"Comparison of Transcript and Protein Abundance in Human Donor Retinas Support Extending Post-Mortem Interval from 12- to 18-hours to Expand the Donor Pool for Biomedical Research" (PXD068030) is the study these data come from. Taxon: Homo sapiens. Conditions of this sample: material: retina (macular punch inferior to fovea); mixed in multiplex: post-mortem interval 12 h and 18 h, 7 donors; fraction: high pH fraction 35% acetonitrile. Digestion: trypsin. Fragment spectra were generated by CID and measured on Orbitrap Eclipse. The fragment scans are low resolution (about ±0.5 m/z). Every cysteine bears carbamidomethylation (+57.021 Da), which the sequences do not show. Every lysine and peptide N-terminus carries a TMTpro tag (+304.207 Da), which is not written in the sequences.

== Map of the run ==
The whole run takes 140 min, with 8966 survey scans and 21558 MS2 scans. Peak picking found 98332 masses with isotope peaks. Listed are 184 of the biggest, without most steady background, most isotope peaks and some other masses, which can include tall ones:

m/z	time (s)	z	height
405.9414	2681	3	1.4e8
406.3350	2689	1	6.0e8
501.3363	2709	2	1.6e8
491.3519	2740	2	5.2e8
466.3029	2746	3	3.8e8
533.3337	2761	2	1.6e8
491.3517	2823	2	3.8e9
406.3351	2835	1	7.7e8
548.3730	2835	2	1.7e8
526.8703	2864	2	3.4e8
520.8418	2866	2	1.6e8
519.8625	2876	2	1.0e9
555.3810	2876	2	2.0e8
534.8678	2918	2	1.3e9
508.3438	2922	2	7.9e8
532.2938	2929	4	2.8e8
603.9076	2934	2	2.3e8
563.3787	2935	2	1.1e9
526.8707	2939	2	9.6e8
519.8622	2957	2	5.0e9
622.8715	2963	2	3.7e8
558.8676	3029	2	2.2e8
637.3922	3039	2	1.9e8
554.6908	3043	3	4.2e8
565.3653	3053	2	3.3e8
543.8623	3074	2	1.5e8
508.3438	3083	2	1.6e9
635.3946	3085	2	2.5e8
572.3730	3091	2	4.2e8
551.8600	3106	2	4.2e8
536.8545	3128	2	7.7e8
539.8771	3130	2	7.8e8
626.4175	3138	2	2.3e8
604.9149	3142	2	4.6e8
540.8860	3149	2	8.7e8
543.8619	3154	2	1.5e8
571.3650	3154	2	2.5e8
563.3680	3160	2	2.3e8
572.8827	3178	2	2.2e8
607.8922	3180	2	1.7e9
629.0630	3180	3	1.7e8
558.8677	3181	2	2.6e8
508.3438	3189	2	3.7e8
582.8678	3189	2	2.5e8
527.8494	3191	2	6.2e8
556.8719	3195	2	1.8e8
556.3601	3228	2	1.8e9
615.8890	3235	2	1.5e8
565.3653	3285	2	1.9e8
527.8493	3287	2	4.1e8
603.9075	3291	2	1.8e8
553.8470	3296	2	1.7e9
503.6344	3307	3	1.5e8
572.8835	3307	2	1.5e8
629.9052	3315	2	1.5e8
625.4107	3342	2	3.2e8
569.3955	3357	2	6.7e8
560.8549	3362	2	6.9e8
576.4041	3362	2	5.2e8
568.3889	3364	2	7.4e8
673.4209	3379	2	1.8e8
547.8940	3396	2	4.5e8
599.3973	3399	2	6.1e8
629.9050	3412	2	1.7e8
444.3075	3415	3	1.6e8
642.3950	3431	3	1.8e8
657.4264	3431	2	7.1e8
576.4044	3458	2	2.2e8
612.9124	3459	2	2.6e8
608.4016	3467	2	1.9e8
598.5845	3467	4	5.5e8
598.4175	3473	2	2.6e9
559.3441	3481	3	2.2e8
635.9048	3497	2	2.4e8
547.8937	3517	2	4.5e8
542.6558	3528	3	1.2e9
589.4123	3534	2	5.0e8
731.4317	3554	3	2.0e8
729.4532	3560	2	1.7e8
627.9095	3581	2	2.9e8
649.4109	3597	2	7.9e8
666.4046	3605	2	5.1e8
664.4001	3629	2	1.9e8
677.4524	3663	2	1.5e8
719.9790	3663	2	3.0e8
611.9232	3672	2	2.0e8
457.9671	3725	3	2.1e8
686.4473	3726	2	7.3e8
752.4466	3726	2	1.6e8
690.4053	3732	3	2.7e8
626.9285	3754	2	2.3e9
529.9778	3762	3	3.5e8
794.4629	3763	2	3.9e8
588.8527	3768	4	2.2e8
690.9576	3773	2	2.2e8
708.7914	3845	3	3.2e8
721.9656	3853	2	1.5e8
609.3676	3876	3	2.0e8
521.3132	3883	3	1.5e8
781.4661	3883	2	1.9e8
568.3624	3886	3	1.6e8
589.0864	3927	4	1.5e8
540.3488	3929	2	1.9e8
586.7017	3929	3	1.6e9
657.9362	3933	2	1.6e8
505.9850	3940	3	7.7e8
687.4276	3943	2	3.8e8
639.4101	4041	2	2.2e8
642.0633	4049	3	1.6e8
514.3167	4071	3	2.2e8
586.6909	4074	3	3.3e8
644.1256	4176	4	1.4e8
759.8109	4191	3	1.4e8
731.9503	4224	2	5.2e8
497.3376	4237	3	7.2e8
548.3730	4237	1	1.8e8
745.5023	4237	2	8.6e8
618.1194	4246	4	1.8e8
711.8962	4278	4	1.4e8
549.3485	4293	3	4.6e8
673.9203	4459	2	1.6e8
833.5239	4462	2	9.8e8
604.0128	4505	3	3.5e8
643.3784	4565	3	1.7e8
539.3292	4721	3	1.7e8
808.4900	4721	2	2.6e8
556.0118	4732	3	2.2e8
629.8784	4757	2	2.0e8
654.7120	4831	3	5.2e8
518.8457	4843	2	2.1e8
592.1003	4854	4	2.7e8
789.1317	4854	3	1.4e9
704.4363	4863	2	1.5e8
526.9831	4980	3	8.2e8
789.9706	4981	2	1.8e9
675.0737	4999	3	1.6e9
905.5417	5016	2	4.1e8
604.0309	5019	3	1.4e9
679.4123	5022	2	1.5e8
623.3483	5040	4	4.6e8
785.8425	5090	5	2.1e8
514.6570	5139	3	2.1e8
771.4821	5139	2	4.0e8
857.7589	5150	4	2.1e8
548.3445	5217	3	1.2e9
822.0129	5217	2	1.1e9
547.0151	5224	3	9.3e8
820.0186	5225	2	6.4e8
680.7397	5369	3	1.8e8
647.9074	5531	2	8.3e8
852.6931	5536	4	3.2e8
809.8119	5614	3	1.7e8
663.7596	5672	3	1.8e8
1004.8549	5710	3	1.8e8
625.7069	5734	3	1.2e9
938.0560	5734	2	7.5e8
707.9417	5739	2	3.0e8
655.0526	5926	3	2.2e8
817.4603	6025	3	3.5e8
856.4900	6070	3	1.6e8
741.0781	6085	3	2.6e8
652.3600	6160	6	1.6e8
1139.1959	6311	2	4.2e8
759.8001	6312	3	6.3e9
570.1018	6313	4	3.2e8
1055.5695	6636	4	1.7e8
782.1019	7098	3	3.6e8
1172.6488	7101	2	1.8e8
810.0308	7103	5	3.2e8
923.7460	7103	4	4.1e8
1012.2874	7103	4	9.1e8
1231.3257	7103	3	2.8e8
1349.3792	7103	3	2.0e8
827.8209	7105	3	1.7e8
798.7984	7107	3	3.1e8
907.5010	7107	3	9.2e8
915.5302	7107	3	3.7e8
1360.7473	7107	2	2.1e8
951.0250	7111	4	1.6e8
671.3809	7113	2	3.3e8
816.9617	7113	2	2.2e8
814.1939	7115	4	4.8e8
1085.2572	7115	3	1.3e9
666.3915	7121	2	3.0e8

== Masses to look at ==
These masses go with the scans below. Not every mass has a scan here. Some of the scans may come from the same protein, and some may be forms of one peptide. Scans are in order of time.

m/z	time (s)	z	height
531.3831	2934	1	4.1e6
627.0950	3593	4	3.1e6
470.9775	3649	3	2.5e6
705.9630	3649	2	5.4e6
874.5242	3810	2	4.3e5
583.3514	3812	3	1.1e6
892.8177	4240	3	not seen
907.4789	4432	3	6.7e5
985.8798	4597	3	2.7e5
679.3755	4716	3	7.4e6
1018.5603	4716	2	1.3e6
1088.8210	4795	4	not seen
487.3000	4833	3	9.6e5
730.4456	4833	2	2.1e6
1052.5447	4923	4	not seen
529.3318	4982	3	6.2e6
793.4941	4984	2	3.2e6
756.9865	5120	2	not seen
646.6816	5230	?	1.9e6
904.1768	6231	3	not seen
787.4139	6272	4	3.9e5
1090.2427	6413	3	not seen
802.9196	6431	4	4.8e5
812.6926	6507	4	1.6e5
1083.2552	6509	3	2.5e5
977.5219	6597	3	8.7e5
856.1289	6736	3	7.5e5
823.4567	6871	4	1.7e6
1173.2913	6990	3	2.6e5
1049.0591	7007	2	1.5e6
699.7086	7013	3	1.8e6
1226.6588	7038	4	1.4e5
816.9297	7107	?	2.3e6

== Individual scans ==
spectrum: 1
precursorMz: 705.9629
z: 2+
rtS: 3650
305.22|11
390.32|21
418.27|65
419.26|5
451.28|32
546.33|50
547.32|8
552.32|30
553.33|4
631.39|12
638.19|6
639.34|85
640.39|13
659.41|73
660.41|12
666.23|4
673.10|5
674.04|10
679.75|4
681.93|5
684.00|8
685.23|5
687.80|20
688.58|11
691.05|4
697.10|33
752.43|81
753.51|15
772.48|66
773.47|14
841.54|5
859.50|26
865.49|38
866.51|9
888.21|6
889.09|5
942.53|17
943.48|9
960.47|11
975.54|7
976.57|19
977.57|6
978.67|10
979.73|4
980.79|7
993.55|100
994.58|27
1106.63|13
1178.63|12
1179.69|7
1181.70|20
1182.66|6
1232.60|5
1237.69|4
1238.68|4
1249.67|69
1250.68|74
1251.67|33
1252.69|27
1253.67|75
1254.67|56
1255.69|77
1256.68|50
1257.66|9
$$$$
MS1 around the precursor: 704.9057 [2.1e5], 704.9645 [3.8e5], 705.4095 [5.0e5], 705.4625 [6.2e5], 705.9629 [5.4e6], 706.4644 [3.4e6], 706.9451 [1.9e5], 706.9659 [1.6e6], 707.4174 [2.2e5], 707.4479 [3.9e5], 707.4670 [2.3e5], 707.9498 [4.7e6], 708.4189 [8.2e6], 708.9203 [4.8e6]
Call: IQILSTK
Confidence: 0.99
Competing matches: none
Source protein: Inositol polyphosphate 5-phosphatase K (INPP5K, Q9BT40)
Fragment ions:
  390.32 a1
  418.27 b1
  419.26 b1 M+1
  451.28 y1
  546.33 b2
  547.32 b2 M+1
  552.32 y2
  553.33 y2 M+1
  631.39 a3
  639.34 y3
  640.39 y3 M+1
  659.41 b3
  660.41 b3 M+1
  697.10 precursor-H2O(2+)
  752.43 y4
  753.51 y4 M+1
  772.48 b4
  773.47 b4 M+1
  841.54 b5-H2O
  859.50 b5
  865.49 y5
  866.51 y5 M+1
  942.53 b6-H2O
  943.48 b6-H2O M+1
  960.47 b6
  975.54 y6-H2O
  976.57 y6-NH3
  977.57 y6-NH3 M+1
  993.55 y6
  994.58 y6 M+1

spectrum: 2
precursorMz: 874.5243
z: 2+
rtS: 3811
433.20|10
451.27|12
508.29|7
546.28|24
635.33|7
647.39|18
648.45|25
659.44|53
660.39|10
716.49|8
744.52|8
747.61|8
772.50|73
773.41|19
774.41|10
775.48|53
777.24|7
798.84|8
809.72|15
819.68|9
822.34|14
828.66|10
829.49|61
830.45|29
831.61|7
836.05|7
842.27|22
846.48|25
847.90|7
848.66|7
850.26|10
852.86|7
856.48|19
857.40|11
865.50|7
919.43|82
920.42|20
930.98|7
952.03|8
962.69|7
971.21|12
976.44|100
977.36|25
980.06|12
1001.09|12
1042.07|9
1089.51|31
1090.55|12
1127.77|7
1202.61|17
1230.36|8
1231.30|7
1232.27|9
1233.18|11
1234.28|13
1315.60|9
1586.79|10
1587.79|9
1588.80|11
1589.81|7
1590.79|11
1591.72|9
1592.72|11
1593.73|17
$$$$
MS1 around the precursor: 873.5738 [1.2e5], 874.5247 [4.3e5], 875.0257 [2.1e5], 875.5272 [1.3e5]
Call: GALLLGPPGCGK
Confidence: 0.99
Competing matches: none
Source protein: Mitochondrial inner membrane m-AAA protease component paraplegin (SPG7, Q9UQ90)
Fragment ions:
  433.20 b2
  451.27 y1
  508.29 y2
  546.28 b3
  659.44 b4
  660.39 b4 M+1
  744.52 a5
  772.50 b5
  773.41 b5 M+1
  822.34 y5
  829.49 b6
  830.45 b6 M+1
  865.50 precursor-H2O(2+)
  919.43 y6
  920.42 y6 M+1
  976.44 y7
  977.36 y7 M+1
  1089.51 y8
  1090.55 y8 M+1
  1202.61 y9
  1315.60 y10

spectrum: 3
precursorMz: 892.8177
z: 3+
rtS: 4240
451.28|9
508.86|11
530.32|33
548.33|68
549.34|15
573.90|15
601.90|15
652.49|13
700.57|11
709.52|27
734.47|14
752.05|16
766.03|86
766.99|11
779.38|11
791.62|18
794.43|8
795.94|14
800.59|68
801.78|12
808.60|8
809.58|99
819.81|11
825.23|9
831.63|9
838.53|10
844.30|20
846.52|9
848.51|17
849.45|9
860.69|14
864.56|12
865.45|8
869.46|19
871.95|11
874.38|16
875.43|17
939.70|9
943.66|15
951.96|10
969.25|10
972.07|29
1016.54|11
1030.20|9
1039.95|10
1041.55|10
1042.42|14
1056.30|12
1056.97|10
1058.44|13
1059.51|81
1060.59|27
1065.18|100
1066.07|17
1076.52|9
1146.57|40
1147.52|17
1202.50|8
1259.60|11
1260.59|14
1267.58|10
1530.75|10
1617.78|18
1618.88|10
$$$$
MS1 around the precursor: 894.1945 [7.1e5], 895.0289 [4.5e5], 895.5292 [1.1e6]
Call: INHSIFWTNLSPNGGGEPK
Confidence: 0.99
Competing matches: none
Source protein: Superoxide dismutase [Mn], mitochondrial (SOD2, P04179)
Fragment ions:
  451.28 y1
  508.86 b6(2+)
  530.32 y2-H2O or y8(2+)
  548.33 y2
  549.34 y2 M+1
  573.90 y9(2+)
  601.90 b7(2+)
  652.49 b8(2+)
  700.57 b9-H2O(2+)
  709.52 b9(2+)
  734.47 y4
  766.03 b10(2+)
  800.59 b11-H2O(2+)
  809.58 b11(2+)
  848.51 y6
  849.45 y6 M+1
  869.46 b5
  943.66 b14(2+)
  972.07 b15(2+)
  1016.54 b6
  1041.55 y8-H2O
  1059.51 y8
  1060.59 y8 M+1
  1065.18 b17(2+)
  1146.57 y9
  1147.52 y9 M+1
  1202.50 b7
  1259.60 y10
  1530.75 b10
  1617.78 b11
  1618.88 b11 M+1

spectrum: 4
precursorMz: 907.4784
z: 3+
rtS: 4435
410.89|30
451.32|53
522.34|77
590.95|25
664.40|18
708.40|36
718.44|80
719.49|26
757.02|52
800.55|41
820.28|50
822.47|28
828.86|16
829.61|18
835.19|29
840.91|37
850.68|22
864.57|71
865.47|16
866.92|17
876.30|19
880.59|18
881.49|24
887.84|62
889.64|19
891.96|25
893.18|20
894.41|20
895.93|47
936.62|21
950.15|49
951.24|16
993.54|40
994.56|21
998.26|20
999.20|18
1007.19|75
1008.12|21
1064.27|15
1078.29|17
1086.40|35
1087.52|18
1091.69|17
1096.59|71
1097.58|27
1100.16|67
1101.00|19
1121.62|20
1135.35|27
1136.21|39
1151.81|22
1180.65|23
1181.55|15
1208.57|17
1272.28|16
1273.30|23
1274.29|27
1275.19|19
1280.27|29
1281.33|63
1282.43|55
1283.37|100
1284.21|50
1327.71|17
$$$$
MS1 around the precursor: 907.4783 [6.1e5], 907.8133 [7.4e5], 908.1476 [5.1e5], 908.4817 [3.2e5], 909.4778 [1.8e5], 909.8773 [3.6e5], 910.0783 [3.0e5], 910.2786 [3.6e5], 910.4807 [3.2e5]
Call: FRPDNFVFGQSGAGNNWAK
Confidence: 0.99
Competing matches: none
Source protein: Tubulin beta-4B chain (TUBB4B, P68371) (or a close relative)
Fragment ions:
  410.89 b4(2+)
  451.32 y1
  522.34 y2
  590.95 b7(2+)
  664.40 b8(2+)
  708.40 y3
  757.02 b10(2+)
  800.55 b11(2+)
  822.47 y4
  828.86 b12(2+)
  864.57 b13(2+)
  936.62 y5
  950.15 b15(2+)
  993.54 y6
  994.56 y6 M+1
  1007.19 b16(2+)
  1100.16 b17(2+)
  1121.62 y8
  1135.35 y18(2+) or b18(2+)
  1180.65 b7
  1181.55 b7 M+1
  1208.57 y9
  1327.71 b8

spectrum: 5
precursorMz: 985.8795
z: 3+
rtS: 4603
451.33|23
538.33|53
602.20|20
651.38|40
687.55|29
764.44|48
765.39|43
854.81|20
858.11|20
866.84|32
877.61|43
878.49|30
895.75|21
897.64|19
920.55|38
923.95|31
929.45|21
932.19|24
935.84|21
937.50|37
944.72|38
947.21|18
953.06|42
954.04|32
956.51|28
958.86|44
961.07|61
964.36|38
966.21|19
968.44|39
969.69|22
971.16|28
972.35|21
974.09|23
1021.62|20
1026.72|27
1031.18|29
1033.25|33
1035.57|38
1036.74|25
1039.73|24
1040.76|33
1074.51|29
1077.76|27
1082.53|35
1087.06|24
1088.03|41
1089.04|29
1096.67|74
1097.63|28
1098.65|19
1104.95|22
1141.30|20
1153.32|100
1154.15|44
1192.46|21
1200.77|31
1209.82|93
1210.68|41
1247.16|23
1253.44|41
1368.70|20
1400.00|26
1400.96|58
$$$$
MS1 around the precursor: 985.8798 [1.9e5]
Call: QGFQLTHSLGGGTGSGMGTLLISK
Confidence: 0.50
Competing matches: QGFQLTHSLGGGTGSGMGTLLLSK (0.50)
Source protein: Tubulin beta-4B chain (TUBB4B, P68371) (or a close relative)
Fragment ions, assuming the first:
  451.33 y1
  538.33 y2
  602.20 b8(2+)
  651.38 y3
  764.44 y4
  858.11 b15-H2O(2+)
  866.84 b15(2+)
  877.61 y5
  895.75 b16(2+)
  920.55 y17(2+)
  961.07 b17(2+)
  1035.57 y7
  1036.74 y7 M+1
  1039.73 y19(2+)
  1087.06 y20-H2O(2+)
  1096.67 b20(2+)
  1153.32 b21(2+)
  1209.82 b22(2+)
  1253.44 b23(2+)

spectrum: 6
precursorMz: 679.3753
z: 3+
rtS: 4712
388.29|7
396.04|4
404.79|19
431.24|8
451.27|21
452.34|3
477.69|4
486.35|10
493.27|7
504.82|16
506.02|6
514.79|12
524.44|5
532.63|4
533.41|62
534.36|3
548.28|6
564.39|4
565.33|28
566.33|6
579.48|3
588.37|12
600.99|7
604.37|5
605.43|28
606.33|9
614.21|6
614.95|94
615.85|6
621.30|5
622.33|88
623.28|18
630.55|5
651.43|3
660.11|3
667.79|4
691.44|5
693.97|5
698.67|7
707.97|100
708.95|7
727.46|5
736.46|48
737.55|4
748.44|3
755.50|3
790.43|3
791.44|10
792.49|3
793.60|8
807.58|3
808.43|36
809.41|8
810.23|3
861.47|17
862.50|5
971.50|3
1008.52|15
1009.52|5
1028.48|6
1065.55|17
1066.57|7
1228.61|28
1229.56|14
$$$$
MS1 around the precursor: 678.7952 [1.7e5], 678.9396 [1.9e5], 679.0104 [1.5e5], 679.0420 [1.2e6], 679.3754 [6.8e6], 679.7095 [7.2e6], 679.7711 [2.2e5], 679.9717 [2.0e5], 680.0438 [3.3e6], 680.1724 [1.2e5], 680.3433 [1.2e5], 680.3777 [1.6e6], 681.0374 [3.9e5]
Call: STPTGLFGYWGNK
Confidence: 0.99
Competing matches: none
Source protein: Inositol polyphosphate 5-phosphatase K (INPP5K, Q9BT40)
Fragment ions:
  404.79 y4(2+)
  431.24 b6(2+)
  451.27 y1
  452.34 y1 M+1
  486.35 y5(2+)
  493.27 b2
  504.82 b7(2+)
  514.79 y6(2+)
  533.41 b8(2+)
  548.28 y2-NH3
  565.33 y2
  566.33 y2 M+1
  588.37 y7(2+)
  604.37 y3-H2O
  614.95 b9(2+)
  622.33 y3
  623.28 y3 M+1
  691.44 b4
  707.97 b10(2+)
  736.46 b11(2+)
  748.44 b5
  790.43 y4-H2O
  791.44 y4-NH3
  792.49 y4-NH3 M+1
  793.60 b12(2+)
  808.43 y4
  809.41 y4 M+1
  861.47 b6
  862.50 b6 M+1
  971.50 y5
  1008.52 b7
  1009.52 b7 M+1
  1028.48 y6
  1065.55 b8
  1066.57 b8 M+1
  1228.61 b9
  1229.56 b9 M+1

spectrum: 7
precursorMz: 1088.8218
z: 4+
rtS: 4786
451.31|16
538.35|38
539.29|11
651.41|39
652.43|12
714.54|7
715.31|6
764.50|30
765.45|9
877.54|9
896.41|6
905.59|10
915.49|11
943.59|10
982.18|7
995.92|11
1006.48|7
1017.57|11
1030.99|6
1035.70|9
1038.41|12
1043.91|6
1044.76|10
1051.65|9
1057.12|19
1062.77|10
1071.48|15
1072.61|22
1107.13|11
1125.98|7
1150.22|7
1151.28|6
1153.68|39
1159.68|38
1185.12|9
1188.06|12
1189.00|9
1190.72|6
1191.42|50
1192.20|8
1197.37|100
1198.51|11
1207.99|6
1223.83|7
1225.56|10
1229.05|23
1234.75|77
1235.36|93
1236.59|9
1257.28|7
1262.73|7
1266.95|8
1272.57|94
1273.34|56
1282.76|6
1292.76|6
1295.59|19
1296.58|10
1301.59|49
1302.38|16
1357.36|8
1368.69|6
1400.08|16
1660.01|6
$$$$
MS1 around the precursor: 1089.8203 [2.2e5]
Call: KEAESCDCLQGFQLTHSLGGGTGSGMGTLLISK
Confidence: 0.90
Competing matches: KEAESCDCLQGFQLTHSLGGGTGSGMGTLLLSK (0.05)
Source protein: Tubulin beta-4B chain (TUBB4B, P68371) (or a close relative)
Fragment ions, assuming the first:
  451.31 y1
  538.35 y2
  539.29 y2 M+1
  651.41 y3
  652.43 y3 M+1
  764.50 y4
  765.45 y4 M+1
  877.54 y5
  915.49 b10(2+)
  995.92 b22(3+)
  1017.57 b12(2+) or y7-H2O
  1035.70 y7
  1043.91 b24(3+)
  1153.68 b5
  1159.68 b28(3+) or y21(2+)
  1223.83 y9
  1234.75 b30(3+)
  1257.28 b16(2+)
  1272.57 b31(3+)
  1292.76 y10-H2O
  1295.59 b6-H2O or b32-H2O(3+)
  1301.59 b32(3+)
  1357.36 b18(2+)

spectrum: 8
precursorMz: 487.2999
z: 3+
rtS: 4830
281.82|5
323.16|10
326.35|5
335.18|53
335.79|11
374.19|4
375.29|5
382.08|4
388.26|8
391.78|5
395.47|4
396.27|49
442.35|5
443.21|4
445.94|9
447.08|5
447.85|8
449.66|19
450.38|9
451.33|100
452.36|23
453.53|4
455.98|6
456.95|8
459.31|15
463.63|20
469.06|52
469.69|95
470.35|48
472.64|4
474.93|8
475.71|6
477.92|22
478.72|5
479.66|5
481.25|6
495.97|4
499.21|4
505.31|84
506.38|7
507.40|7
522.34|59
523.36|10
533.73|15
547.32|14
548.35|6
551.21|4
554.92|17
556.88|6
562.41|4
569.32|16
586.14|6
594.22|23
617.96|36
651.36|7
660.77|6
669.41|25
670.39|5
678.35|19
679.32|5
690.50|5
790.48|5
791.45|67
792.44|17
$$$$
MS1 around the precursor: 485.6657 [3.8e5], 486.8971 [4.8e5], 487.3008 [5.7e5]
Call: LEMIFAK
Confidence: 0.98
Competing matches: none
Source protein: Isoform 3 of CLIP-associating protein 2 (CLASP2, O75122-3)
Fragment ions:
  335.18 y3(2+)
  391.78 y4(2+)
  396.27 b4(2+)
  451.33 y1
  452.36 y1 M+1
  469.69 b5(2+)
  505.31 b6(2+)
  522.34 y2
  523.36 y2 M+1
  547.32 b2
  548.35 b2 M+1
  651.36 y3-H2O
  669.41 y3
  670.39 y3 M+1
  678.35 b3
  679.32 b3 M+1
  791.45 b4
  792.44 b4 M+1

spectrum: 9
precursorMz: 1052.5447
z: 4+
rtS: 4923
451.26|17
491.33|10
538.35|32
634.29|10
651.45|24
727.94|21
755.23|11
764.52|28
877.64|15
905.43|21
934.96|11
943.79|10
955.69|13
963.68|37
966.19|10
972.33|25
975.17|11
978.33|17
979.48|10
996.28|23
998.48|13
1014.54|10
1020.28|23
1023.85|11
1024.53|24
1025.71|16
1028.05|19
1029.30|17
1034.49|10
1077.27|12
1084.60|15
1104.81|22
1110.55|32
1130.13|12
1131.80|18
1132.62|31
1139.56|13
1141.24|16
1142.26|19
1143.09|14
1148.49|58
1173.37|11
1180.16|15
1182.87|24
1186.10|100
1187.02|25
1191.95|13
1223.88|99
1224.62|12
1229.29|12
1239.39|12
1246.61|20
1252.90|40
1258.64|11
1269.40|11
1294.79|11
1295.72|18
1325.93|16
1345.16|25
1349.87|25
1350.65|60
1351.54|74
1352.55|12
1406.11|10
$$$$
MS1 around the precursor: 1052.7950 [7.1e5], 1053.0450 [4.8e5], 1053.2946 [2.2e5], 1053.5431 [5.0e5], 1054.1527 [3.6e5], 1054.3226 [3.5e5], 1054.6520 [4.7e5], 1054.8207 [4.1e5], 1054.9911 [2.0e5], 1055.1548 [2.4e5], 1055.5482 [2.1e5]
Call: EAESCDCLQGFQLTHSLGGGTGSGM[Oxidation]GTLLISKIR with an M+2 precursor
Confidence: 0.25
Competing matches: EAESCDCLQGFQLTHSLGGGTGSGM[Oxidation]GTLLLSKIR with an M+2 precursor (0.25); something else (0.50)
Source protein: Tubulin beta-4B chain (TUBB4B, P68371) (or a close relative), if the peptide is right
Fragment ions, assuming the first:
  634.29 b3
  877.64 y14(2+)
  978.33 b6-H2O
  979.48 b6-H2O M+1
  996.28 b6
  1084.60 b16(2+)
  1131.80 y20(2+)
  1141.24 b17(2+)
  1269.40 b8

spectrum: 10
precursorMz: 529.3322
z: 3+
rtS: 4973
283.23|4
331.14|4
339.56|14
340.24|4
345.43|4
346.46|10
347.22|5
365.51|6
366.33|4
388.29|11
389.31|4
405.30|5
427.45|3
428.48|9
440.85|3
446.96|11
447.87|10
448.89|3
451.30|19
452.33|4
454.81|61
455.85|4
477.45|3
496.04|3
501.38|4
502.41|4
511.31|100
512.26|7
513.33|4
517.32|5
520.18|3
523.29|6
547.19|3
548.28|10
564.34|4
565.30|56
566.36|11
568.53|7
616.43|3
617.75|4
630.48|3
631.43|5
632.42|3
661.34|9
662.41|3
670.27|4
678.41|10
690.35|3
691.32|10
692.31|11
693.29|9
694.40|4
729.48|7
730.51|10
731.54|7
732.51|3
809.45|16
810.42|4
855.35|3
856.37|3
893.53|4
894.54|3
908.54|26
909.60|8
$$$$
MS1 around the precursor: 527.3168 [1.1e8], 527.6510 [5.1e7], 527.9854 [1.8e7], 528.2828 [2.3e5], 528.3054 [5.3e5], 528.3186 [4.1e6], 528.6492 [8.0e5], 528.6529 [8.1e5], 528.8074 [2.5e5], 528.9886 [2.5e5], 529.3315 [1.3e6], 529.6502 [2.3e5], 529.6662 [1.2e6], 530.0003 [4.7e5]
Call: YLLDVLNK
Confidence: 0.98
Competing matches: none
Source protein: Gamma-tubulin complex component 3 (TUBGCP3, Q96CW5)
Fragment ions:
  446.96 y5(2+)
  451.30 y1
  452.33 y1 M+1
  454.81 b5(2+)
  511.31 b6(2+)
  548.28 y2-NH3
  565.30 y2
  566.36 y2 M+1
  661.34 y3-NH3
  662.41 y3-NH3 M+1
  678.41 y3
  809.45 b4
  810.42 b4 M+1
  908.54 b5
  909.60 b5 M+1

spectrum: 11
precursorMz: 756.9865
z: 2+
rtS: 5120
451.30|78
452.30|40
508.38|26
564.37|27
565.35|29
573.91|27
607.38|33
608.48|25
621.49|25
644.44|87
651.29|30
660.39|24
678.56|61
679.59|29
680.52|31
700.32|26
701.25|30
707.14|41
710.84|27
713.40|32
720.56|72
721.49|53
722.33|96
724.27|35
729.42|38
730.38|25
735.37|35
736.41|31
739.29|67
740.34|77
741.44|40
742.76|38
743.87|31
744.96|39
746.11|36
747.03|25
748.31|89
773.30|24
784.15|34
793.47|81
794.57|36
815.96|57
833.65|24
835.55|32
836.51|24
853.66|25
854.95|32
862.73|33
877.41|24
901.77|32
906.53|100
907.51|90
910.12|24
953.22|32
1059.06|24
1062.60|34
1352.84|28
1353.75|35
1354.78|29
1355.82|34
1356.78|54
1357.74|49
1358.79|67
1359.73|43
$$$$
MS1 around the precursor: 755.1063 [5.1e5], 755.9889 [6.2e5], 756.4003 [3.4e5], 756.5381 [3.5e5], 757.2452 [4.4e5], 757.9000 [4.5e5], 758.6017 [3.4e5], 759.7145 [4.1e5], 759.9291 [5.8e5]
Call: FLIDIGVK
Confidence: 0.98
Competing matches: none
Source protein: PAN2-PAN3 deadenylation complex catalytic subunit PAN2 (PAN2, Q504Q3)
Fragment ions:
  451.30 y1
  565.35 b2
  607.38 y3
  660.39 b3-H2O
  678.56 b3
  679.59 b3 M+1
  720.56 y4
  748.31 precursor-H2O(2+)
  793.47 b4
  794.57 b4 M+1
  835.55 y5
  906.53 b5
  1062.60 b7

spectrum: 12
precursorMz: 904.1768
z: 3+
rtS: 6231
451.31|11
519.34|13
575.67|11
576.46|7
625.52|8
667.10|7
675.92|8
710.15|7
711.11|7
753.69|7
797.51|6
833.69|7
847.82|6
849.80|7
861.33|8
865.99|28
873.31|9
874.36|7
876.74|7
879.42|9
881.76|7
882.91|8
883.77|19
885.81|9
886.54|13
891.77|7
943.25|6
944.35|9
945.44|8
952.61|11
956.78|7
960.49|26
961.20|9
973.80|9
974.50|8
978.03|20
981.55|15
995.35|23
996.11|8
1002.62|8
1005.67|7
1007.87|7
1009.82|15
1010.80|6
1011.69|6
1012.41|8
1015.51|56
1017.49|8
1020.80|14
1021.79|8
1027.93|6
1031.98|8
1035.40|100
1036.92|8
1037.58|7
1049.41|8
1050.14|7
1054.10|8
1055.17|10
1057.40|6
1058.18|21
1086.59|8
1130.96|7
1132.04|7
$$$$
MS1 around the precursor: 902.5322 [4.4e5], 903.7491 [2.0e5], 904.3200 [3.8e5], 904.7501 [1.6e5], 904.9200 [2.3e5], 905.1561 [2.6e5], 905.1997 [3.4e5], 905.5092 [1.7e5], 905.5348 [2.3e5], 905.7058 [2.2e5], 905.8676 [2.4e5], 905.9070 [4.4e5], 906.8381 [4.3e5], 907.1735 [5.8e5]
Call: unidentified

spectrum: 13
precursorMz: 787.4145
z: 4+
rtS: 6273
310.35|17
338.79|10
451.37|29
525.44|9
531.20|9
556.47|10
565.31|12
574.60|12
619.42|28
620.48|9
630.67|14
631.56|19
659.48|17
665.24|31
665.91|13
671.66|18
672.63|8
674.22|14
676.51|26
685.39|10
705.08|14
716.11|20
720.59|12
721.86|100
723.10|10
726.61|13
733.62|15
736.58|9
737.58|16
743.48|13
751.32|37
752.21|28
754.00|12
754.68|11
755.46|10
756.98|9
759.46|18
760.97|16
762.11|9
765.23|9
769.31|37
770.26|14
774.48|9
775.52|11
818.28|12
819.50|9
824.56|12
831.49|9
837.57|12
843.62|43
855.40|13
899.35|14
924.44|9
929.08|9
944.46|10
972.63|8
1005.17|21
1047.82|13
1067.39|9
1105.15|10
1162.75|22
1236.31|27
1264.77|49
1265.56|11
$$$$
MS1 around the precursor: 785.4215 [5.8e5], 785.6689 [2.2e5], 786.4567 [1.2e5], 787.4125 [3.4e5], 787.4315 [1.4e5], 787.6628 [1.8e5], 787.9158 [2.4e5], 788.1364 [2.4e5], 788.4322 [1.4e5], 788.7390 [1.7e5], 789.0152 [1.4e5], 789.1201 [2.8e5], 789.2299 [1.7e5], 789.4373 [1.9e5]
Call: LVQSFAVVLFECHQMDDFGPAK
Confidence: 0.90
Competing matches: none
Source protein: Uncharacterized protein KIAA0513 (KIAA0513, O60268)
Fragment ions:
  310.35 y3(2+)
  338.79 y4(2+)
  451.37 y1
  619.42 y3
  620.48 y3 M+1
  659.48 y4-NH3
  676.51 y4
  756.98 y17(3+)
  769.31 b11(2+)
  1047.82 b15(2+)
  1105.15 b16(2+)
  1162.75 b17(2+)
  1236.31 b18(2+)
  1264.77 b19(2+)

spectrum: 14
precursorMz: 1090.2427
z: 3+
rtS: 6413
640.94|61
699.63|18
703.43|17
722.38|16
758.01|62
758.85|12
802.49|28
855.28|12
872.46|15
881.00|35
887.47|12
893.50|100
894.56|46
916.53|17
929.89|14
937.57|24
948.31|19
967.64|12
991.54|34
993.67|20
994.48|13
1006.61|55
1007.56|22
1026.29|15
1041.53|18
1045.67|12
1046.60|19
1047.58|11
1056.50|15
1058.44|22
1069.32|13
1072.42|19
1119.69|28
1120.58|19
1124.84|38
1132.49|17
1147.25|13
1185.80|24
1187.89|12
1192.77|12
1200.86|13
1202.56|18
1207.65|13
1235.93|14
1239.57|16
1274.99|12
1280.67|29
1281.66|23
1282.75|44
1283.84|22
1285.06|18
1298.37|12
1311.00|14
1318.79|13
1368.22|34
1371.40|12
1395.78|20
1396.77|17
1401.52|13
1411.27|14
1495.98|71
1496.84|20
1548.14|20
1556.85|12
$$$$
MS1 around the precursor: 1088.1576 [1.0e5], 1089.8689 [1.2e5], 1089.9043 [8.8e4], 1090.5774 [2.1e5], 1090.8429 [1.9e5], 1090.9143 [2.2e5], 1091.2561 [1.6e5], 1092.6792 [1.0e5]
Call: GPLMVNSNYYAMDLLYILPTHIQAAR
Confidence: 0.90
Competing matches: none
Source protein: Carnitine O-palmitoyltransferase 1, liver isoform (CPT1A, P50416)
Fragment ions:
  640.94 b9(2+)
  703.43 b4
  758.01 b11(2+)
  802.49 b5
  881.00 b13(2+)
  893.50 y8
  894.56 y8 M+1
  916.53 b6
  937.57 b14(2+) or y24(3+)
  1006.61 y9
  1007.56 y9 M+1
  1119.69 y10
  1120.58 y10 M+1
  1280.67 b9
  1281.66 b9 M+1
  1282.75 y11
  1395.78 y12
  1396.77 y12 M+1
  1548.14 b25(2+)

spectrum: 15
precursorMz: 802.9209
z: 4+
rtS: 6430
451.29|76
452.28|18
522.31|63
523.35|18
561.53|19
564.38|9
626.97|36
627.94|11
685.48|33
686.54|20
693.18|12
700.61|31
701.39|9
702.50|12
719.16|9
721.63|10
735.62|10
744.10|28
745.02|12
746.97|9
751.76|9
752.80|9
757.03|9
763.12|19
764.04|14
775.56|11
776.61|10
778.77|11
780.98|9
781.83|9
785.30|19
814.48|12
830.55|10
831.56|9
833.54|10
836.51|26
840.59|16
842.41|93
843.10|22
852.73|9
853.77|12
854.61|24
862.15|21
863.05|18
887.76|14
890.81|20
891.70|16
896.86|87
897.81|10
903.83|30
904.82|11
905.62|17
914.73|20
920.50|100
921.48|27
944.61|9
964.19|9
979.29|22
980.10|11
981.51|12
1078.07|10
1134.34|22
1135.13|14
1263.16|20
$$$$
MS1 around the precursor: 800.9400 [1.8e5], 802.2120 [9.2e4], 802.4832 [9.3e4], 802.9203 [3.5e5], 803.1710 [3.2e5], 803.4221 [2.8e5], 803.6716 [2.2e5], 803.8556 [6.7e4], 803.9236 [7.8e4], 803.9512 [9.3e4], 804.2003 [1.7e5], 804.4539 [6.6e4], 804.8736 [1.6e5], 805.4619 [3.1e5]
Call: FFEGPVTGIFSGYVNSM[Oxidation]LQEYAK
Confidence: 0.99
Competing matches: none
Source protein: Exportin-2 (CSE1L, P55060)
Fragment ions:
  451.29 y1
  522.31 y2
  523.35 y2 M+1
  626.97 b9(2+)
  685.48 y3
  700.61 a3 or b10(2+)
  702.50 y9(2+)
  744.10 b11(2+)
  785.30 b4
  814.48 y4
  833.54 y11(2+)
  862.15 y12(2+)
  903.83 b14(2+)
  905.62 y13(2+)
  979.29 y14(2+)
  981.51 b6
  1134.34 b18(2+)

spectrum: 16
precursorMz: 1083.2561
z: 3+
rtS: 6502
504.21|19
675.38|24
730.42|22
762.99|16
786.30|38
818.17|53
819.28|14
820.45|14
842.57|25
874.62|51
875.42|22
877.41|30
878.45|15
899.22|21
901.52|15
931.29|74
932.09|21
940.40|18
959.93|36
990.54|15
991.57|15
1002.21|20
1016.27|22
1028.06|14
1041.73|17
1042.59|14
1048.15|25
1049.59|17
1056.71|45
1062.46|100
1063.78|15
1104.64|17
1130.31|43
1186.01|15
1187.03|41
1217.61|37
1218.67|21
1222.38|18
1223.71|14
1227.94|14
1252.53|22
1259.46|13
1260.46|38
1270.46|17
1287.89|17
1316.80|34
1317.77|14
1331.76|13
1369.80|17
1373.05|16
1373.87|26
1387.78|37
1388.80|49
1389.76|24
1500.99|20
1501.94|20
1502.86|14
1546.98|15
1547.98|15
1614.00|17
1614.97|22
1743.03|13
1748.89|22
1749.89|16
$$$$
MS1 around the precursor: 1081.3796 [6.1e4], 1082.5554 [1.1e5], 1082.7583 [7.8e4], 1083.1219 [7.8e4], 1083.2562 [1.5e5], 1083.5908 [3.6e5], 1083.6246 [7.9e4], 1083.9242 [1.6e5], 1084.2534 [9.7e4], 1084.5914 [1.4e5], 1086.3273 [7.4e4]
Call: EQLPESAYM[Oxidation]HQLLGLNLLFLLSQNR
Confidence: 0.99
Competing matches: none
Source protein: 26S proteasome non-ATPase regulatory subunit 8 (PSMD8, P48556)
Fragment ions:
  504.21 y4
  675.38 b3
  730.42 y6
  818.17 b11(2+)
  874.62 b12(2+)
  877.41 y7
  878.45 y7 M+1
  901.52 b5
  931.29 b13(2+)
  940.40 y16(2+)
  959.93 b14(2+)
  990.54 y8
  1016.27 b15(2+)
  1186.01 b18(2+)
  1217.61 y10
  1218.67 y10 M+1
  1369.80 y12-H2O or b9
  1373.05 b21(2+)
  1387.78 y12
  1500.99 y13
  1501.94 y13 M+1
  1614.00 y14

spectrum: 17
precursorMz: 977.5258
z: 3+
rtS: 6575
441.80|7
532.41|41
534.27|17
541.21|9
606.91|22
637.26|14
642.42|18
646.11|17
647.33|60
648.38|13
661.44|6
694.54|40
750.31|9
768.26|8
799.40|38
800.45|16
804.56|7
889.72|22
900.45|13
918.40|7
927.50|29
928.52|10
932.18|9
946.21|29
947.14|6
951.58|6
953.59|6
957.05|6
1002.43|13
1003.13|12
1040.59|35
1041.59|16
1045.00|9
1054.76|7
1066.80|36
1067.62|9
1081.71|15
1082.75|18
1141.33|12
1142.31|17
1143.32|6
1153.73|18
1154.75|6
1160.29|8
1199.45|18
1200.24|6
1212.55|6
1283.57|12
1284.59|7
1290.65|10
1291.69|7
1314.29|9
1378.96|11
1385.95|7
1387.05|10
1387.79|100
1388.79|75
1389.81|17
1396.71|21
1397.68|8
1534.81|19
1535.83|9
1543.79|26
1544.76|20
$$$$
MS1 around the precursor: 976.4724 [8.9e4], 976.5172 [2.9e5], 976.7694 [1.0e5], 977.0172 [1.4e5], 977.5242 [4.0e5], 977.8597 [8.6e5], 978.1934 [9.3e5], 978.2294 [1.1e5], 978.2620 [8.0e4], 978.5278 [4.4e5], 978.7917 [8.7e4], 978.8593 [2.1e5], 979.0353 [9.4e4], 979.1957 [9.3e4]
Call: NDIPSSYMALFPHLLQPVLWER
Confidence: 0.99
Competing matches: none
Source protein: Exportin-2 (CSE1L, P55060)
Fragment ions:
  534.27 b2
  606.91 b8(2+)
  642.42 b9(2+)
  646.11 y10(2+)
  647.33 b3
  648.38 b3 M+1
  694.54 y11(2+)
  768.26 y12(2+)
  799.40 y6
  800.45 y6 M+1
  889.72 b13(2+)
  900.45 b6-H2O
  918.40 b6
  927.50 y7
  928.52 y7 M+1
  946.21 b14(2+)
  1002.43 b15(2+)
  1040.59 y8
  1041.59 y8 M+1
  1066.80 b16(2+)
  1153.73 y9
  1154.75 y9 M+1
  1199.45 y20(2+)
  1212.55 b8
  1283.57 b9
  1284.59 b9 M+1
  1290.65 y10
  1291.69 y10 M+1
  1314.29 b20(2+)
  1378.96 b21(2+)
  1387.79 y11
  1388.79 y11 M+1
  1396.71 b10
  1397.68 b10 M+1
  1534.81 y12
  1535.83 y12 M+1
  1543.79 b11
  1544.76 b11 M+1

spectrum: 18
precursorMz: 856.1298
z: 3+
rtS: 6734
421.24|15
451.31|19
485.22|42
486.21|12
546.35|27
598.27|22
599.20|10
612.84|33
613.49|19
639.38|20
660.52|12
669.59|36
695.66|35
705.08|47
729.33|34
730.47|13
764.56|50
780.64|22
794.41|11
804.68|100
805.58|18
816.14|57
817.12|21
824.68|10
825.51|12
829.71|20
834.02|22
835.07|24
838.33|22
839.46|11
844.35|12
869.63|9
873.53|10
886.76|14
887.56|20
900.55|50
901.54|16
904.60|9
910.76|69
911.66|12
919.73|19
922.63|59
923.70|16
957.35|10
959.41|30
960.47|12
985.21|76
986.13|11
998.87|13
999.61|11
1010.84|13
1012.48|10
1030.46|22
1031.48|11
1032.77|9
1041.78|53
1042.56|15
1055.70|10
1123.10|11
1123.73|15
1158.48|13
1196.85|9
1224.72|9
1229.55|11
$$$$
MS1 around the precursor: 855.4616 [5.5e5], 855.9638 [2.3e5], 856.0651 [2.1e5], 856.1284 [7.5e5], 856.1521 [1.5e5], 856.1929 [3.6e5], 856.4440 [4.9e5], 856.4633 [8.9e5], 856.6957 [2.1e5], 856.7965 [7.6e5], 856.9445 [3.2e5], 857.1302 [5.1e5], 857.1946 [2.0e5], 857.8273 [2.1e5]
Call: LQPGSLPQVLAQATEMLYM[Oxidation]R
Confidence: 0.99
Competing matches: none
Source protein: Nuclear cap-binding protein subunit 1 (NCBP1, Q09161)
Fragment ions:
  485.22 y3
  486.21 y3 M+1
  546.35 b2
  598.27 y4
  599.20 y4 M+1
  660.52 b10-H2O(2+)
  669.59 b10(2+)
  705.08 b11(2+)
  729.33 y5
  730.47 y5 M+1
  804.68 b13(2+)
  834.02 y14(2+)
  900.55 b6
  901.54 b6 M+1
  910.76 b15-H2O(2+)
  919.73 b15(2+)
  959.41 y7
  960.47 y7 M+1
  985.21 b16(2+)
  1012.48 y8-H2O
  1030.46 y8
  1031.48 y8 M+1
  1041.78 b17(2+)
  1123.10 b18(2+)
  1158.48 y9
  1196.85 b19(2+)
  1224.72 b9
  1229.55 y10

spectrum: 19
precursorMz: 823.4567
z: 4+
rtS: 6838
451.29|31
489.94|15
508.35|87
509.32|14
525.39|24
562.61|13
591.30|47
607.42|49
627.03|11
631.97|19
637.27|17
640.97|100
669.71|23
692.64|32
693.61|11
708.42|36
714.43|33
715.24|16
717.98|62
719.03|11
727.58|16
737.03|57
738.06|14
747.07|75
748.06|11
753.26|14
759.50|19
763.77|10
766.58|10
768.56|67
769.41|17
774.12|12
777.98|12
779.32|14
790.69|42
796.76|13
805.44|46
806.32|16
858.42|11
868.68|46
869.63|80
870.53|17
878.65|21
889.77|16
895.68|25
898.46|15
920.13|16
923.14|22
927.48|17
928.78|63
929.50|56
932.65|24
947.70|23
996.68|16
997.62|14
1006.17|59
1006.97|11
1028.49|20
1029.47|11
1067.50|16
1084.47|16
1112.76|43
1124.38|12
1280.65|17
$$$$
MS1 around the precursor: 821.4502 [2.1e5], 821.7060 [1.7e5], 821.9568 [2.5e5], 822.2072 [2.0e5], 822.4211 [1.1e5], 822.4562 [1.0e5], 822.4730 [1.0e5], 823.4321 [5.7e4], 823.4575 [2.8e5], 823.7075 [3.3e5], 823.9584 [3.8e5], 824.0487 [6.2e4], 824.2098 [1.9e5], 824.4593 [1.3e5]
Call: YVWAATAGGVFQSITPIEIDM[Oxidation]IVGK
Confidence: 0.99
Competing matches: none
Source protein: Profilin-2 (PFN2, P35080)
Fragment ions:
  451.29 y1
  508.35 y2
  509.32 y2 M+1
  607.42 y3
  717.98 y10(2+)
  753.26 b3
  768.56 y11(2+)
  868.68 y13(2+)
  869.63 b14-H2O(2+)
  878.65 b14(2+)
  895.68 b5
  920.13 b15-H2O(2+)
  932.65 y14(2+)
  996.68 b6
  1006.17 y15(2+)
  1067.50 b7
  1084.47 y17(2+)
  1112.76 y18(2+)
  1280.65 b10

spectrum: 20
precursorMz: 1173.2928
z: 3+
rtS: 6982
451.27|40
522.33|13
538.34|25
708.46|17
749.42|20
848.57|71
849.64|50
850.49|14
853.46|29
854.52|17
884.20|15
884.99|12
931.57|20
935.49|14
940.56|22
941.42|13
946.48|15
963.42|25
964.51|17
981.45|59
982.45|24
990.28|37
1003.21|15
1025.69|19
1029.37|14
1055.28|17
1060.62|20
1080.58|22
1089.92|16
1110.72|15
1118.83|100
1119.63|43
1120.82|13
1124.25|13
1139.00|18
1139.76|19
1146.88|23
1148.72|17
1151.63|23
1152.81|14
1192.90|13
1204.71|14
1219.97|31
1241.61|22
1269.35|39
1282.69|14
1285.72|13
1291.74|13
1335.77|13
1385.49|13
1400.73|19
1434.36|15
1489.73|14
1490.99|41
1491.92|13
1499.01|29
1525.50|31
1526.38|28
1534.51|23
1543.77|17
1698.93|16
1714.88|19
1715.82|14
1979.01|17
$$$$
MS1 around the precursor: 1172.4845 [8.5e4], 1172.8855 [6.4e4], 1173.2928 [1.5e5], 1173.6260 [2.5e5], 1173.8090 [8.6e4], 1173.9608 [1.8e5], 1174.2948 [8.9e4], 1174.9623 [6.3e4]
Call: LMTVVSGPDPVNTVFLNFMAVQDDTAK
Confidence: 0.99
Competing matches: none
Source protein: 1-phosphatidylinositol 4,5-bisphosphate phosphodiesterase beta-3 (PLCB3, Q01970)
Fragment ions:
  451.27 y1
  522.33 y2
  749.42 b4
  848.57 b5
  853.46 y5
  854.52 y5 M+1
  931.57 b15(2+)
  935.49 b6
  963.42 y6-H2O
  981.45 y6
  982.45 y6 M+1
  1080.58 y7
  1118.83 b18(2+)
  1148.72 y18-H2O(2+)
  1151.63 y8
  1152.81 y8 M+1
  1204.71 b9
  1219.97 b20(2+)
  1269.35 b21(2+)
  1282.69 y9
  1335.77 y22(2+)
  1385.49 y23(2+)
  1400.73 b11
  1489.73 b25-H2O(2+)
  1499.01 b25(2+)
  1525.50 b26-H2O(2+)
  1534.51 b26(2+)
  1543.77 y11
  1714.88 b14
  1715.82 b14 M+1

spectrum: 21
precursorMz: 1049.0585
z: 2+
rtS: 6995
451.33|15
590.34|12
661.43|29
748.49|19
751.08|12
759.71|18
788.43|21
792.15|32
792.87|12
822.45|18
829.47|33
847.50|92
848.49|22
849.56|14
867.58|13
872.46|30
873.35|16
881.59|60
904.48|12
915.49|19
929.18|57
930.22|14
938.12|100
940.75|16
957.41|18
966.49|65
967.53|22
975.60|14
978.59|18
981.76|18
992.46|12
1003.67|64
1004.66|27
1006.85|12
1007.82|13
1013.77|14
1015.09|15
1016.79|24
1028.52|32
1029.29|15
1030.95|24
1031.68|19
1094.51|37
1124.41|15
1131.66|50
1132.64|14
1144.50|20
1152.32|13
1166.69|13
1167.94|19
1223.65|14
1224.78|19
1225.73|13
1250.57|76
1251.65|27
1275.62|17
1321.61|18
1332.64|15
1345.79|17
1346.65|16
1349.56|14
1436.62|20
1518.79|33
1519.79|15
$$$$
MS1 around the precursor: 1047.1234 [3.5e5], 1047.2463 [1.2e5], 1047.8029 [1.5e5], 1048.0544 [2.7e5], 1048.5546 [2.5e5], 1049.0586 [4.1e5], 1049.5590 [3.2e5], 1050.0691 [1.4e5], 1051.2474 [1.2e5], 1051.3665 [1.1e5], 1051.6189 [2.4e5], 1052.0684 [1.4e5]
Call: LTAASVGVQGSGWGWLGF
Confidence: 0.99
Competing matches: none
Source protein: Superoxide dismutase [Mn], mitochondrial (SOD2, P04179)
Fragment ions:
  590.34 b3
  661.43 b4
  748.49 b5
  822.45 y7
  829.47 b6-H2O
  847.50 b6
  848.49 b6 M+1
  904.48 b7
  966.49 y9
  967.53 y9 M+1
  975.60 a8
  1003.67 b8
  1004.66 b8 M+1
  1094.51 y10
  1131.66 b9
  1132.64 b9 M+1
  1250.57 y12
  1251.65 y12 M+1
  1275.62 b11
  1332.64 b12 or y13-NH3
  1349.56 y13
  1436.62 y14
  1518.79 b13
  1519.79 b13 M+1

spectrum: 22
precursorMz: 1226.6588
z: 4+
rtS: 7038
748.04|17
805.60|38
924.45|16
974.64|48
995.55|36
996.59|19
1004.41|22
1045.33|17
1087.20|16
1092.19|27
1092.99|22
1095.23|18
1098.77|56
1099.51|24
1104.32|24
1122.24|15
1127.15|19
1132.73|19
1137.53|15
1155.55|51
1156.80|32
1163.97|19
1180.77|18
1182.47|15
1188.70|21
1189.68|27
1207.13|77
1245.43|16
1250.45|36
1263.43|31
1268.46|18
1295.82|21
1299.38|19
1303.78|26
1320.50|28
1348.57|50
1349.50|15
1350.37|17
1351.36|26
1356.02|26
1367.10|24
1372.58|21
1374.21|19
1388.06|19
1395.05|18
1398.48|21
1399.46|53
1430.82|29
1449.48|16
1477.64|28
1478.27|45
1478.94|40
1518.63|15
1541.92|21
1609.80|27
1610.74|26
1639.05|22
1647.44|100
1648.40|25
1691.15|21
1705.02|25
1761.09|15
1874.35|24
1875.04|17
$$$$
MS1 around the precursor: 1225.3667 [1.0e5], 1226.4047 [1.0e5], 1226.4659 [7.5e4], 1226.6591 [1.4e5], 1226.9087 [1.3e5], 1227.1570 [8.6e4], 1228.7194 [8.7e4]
Call: GHLQIAACPNQDPLQGTTGLIPLLGIDVWEHAYYLQYK with an M+2 precursor
Confidence: 0.70
Competing matches: GHLQIAACPNQDPLQGTTGLIPLLGIDVWEHAYYLQ[Deamidated]YK with an M+1 precursor (0.25)
Source protein: Superoxide dismutase [Mn], mitochondrial (SOD2, P04179)
Fragment ions, assuming the first:
  748.04 b11(2+)
  805.60 b12(2+)
  924.45 b6
  974.64 b15(2+)
  995.55 b7
  996.59 b7 M+1
  1104.32 b18(2+)
  1132.73 b19(2+)
  1137.53 b8-H2O
  1155.55 b8
  1263.43 y18(2+)
  1348.57 y20(2+)
  1398.48 b24-H2O(2+) or y21(2+)
  1449.48 y22(2+)
  1478.27 y23(2+)
  1518.63 y9
  1541.92 y24(2+)
  1609.80 b12
  1610.74 b12 M+1
  1874.35 y30(2+)

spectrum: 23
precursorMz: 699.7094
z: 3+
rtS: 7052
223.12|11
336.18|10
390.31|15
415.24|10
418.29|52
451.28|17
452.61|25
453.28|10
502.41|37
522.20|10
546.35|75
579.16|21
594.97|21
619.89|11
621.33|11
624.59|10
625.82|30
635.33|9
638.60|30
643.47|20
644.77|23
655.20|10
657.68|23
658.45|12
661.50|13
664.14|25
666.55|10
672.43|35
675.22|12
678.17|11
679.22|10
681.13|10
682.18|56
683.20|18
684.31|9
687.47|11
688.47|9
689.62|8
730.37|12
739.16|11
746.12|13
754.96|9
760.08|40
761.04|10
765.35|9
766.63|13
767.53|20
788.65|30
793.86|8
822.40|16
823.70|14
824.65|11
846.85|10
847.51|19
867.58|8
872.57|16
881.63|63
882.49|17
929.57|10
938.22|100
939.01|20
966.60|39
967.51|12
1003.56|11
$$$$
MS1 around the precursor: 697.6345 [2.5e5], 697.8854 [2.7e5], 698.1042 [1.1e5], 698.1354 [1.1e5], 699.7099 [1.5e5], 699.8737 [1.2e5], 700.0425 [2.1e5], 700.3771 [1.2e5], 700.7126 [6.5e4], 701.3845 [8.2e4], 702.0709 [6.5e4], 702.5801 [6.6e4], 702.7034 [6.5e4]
The same neutral mass as scan 21, at another charge. Shared peaks include scan 21's b4, b6, b8 and y7.
Call: LTAASVGVQGSGWGWLGF
Confidence: 0.90
Competing matches: none
Source protein: Superoxide dismutase [Mn], mitochondrial (SOD2, P04179)
Fragment ions:
  223.12 y2
  336.18 y3
  390.31 a1
  418.29 b1
  522.20 y4
  579.16 y5
  594.97 b10(2+)
  638.60 b11(2+)
  643.47 b4-H2O
  661.50 b4
  730.37 b5-H2O
  760.08 b13(2+)
  765.35 y6
  788.65 b14(2+)
  822.40 y7
  847.51 b6
  881.63 b15(2+)
  938.22 b16(2+)
  966.60 b17(2+) or y9
  1003.56 b8

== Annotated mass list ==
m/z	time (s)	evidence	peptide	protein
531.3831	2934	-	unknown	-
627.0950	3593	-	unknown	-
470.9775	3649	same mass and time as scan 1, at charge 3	IQILSTK	INPP5K
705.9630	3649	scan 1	IQILSTK	INPP5K
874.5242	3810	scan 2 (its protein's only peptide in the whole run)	GALLLGPPGCGK	SPG7 (rests on one peptide)
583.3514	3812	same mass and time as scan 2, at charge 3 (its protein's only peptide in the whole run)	GALLLGPPGCGK	SPG7 (rests on one peptide)
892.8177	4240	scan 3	INHSIFWTNLSPNGGGEPK	SOD2
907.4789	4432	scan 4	FRPDNFVFGQSGAGNNWAK	TUBB4B (or a close relative)
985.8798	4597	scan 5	QGFQLTHSLGGGTGSGMGTLLISK (I or L uncertain)	TUBB4B (or a close relative)
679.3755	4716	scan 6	STPTGLFGYWGNK	INPP5K
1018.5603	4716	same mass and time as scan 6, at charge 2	STPTGLFGYWGNK	INPP5K
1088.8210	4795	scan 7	KEAESCDCLQGFQLTHSLGGGTGSGMGTLLISK	TUBB4B (or a close relative)
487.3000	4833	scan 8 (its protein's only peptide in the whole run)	LEMIFAK	CLASP2 (rests on one peptide)
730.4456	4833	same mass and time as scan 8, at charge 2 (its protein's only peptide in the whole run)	LEMIFAK	CLASP2 (rests on one peptide)
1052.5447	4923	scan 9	EAESCDCLQGFQLTHSLGGGTGSGM[Oxidation]GTLLISKIR with an M+2 precursor (only a guess)	TUBB4B (or a close relative), if the peptide is right
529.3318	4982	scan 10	YLLDVLNK	TUBGCP3
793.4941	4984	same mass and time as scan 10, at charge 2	YLLDVLNK	TUBGCP3
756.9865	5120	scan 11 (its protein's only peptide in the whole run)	FLIDIGVK	PAN2 (rests on one peptide)
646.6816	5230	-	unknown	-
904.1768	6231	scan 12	unknown	-
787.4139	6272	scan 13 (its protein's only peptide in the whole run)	LVQSFAVVLFECHQMDDFGPAK	KIAA0513 (rests on one peptide)
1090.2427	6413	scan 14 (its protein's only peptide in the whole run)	GPLMVNSNYYAMDLLYILPTHIQAAR	CPT1A (rests on one peptide)
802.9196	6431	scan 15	FFEGPVTGIFSGYVNSM[Oxidation]LQEYAK	CSE1L
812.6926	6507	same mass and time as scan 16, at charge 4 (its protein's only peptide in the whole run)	EQLPESAYM[Oxidation]HQLLGLNLLFLLSQNR	PSMD8 (rests on one peptide)
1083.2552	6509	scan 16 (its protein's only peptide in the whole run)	EQLPESAYM[Oxidation]HQLLGLNLLFLLSQNR	PSMD8 (rests on one peptide)
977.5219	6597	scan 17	NDIPSSYMALFPHLLQPVLWER	CSE1L
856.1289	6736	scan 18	LQPGSLPQVLAQATEMLYM[Oxidation]R	NCBP1
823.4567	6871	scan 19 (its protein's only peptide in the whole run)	YVWAATAGGVFQSITPIEIDM[Oxidation]IVGK	PFN2 (rests on one peptide)
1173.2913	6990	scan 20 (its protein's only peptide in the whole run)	LMTVVSGPDPVNTVFLNFMAVQDDTAK	PLCB3 (rests on one peptide)
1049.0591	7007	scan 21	LTAASVGVQGSGWGWLGF	SOD2
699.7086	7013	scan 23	LTAASVGVQGSGWGWLGF	SOD2
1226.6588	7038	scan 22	GHLQIAACPNQDPLQGTTGLIPLLGIDVWEHAYYLQYK with an M+2 precursor (uncertain)	SOD2
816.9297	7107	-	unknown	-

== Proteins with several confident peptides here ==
- Scans 1 and 6: 2 peptides of Inositol polyphosphate 5-phosphatase K (INPP5K, Q9BT40). These scans cover residues 110-129 of its 448 residues.
- Scans 3, 21, 22 and 23: 3 peptides of Superoxide dismutase [Mn], mitochondrial (SOD2, P04179). These scans cover residues 96-114, 135-152 and 157-194 of its 222 residues.
- Scans 4, 5 and 7: 3 peptides of Tubulin beta-4B chain (TUBB4B, P68371). These scans cover residues 85-103 and 122-154 of its 445 residues. Each could also come from a close relative. Scan 9 may belong here too.
- Scans 15 and 17: 2 peptides of Exportin-2 (CSE1L, P55060). These scans cover residues 396-418 and 676-697 of its 971 residues.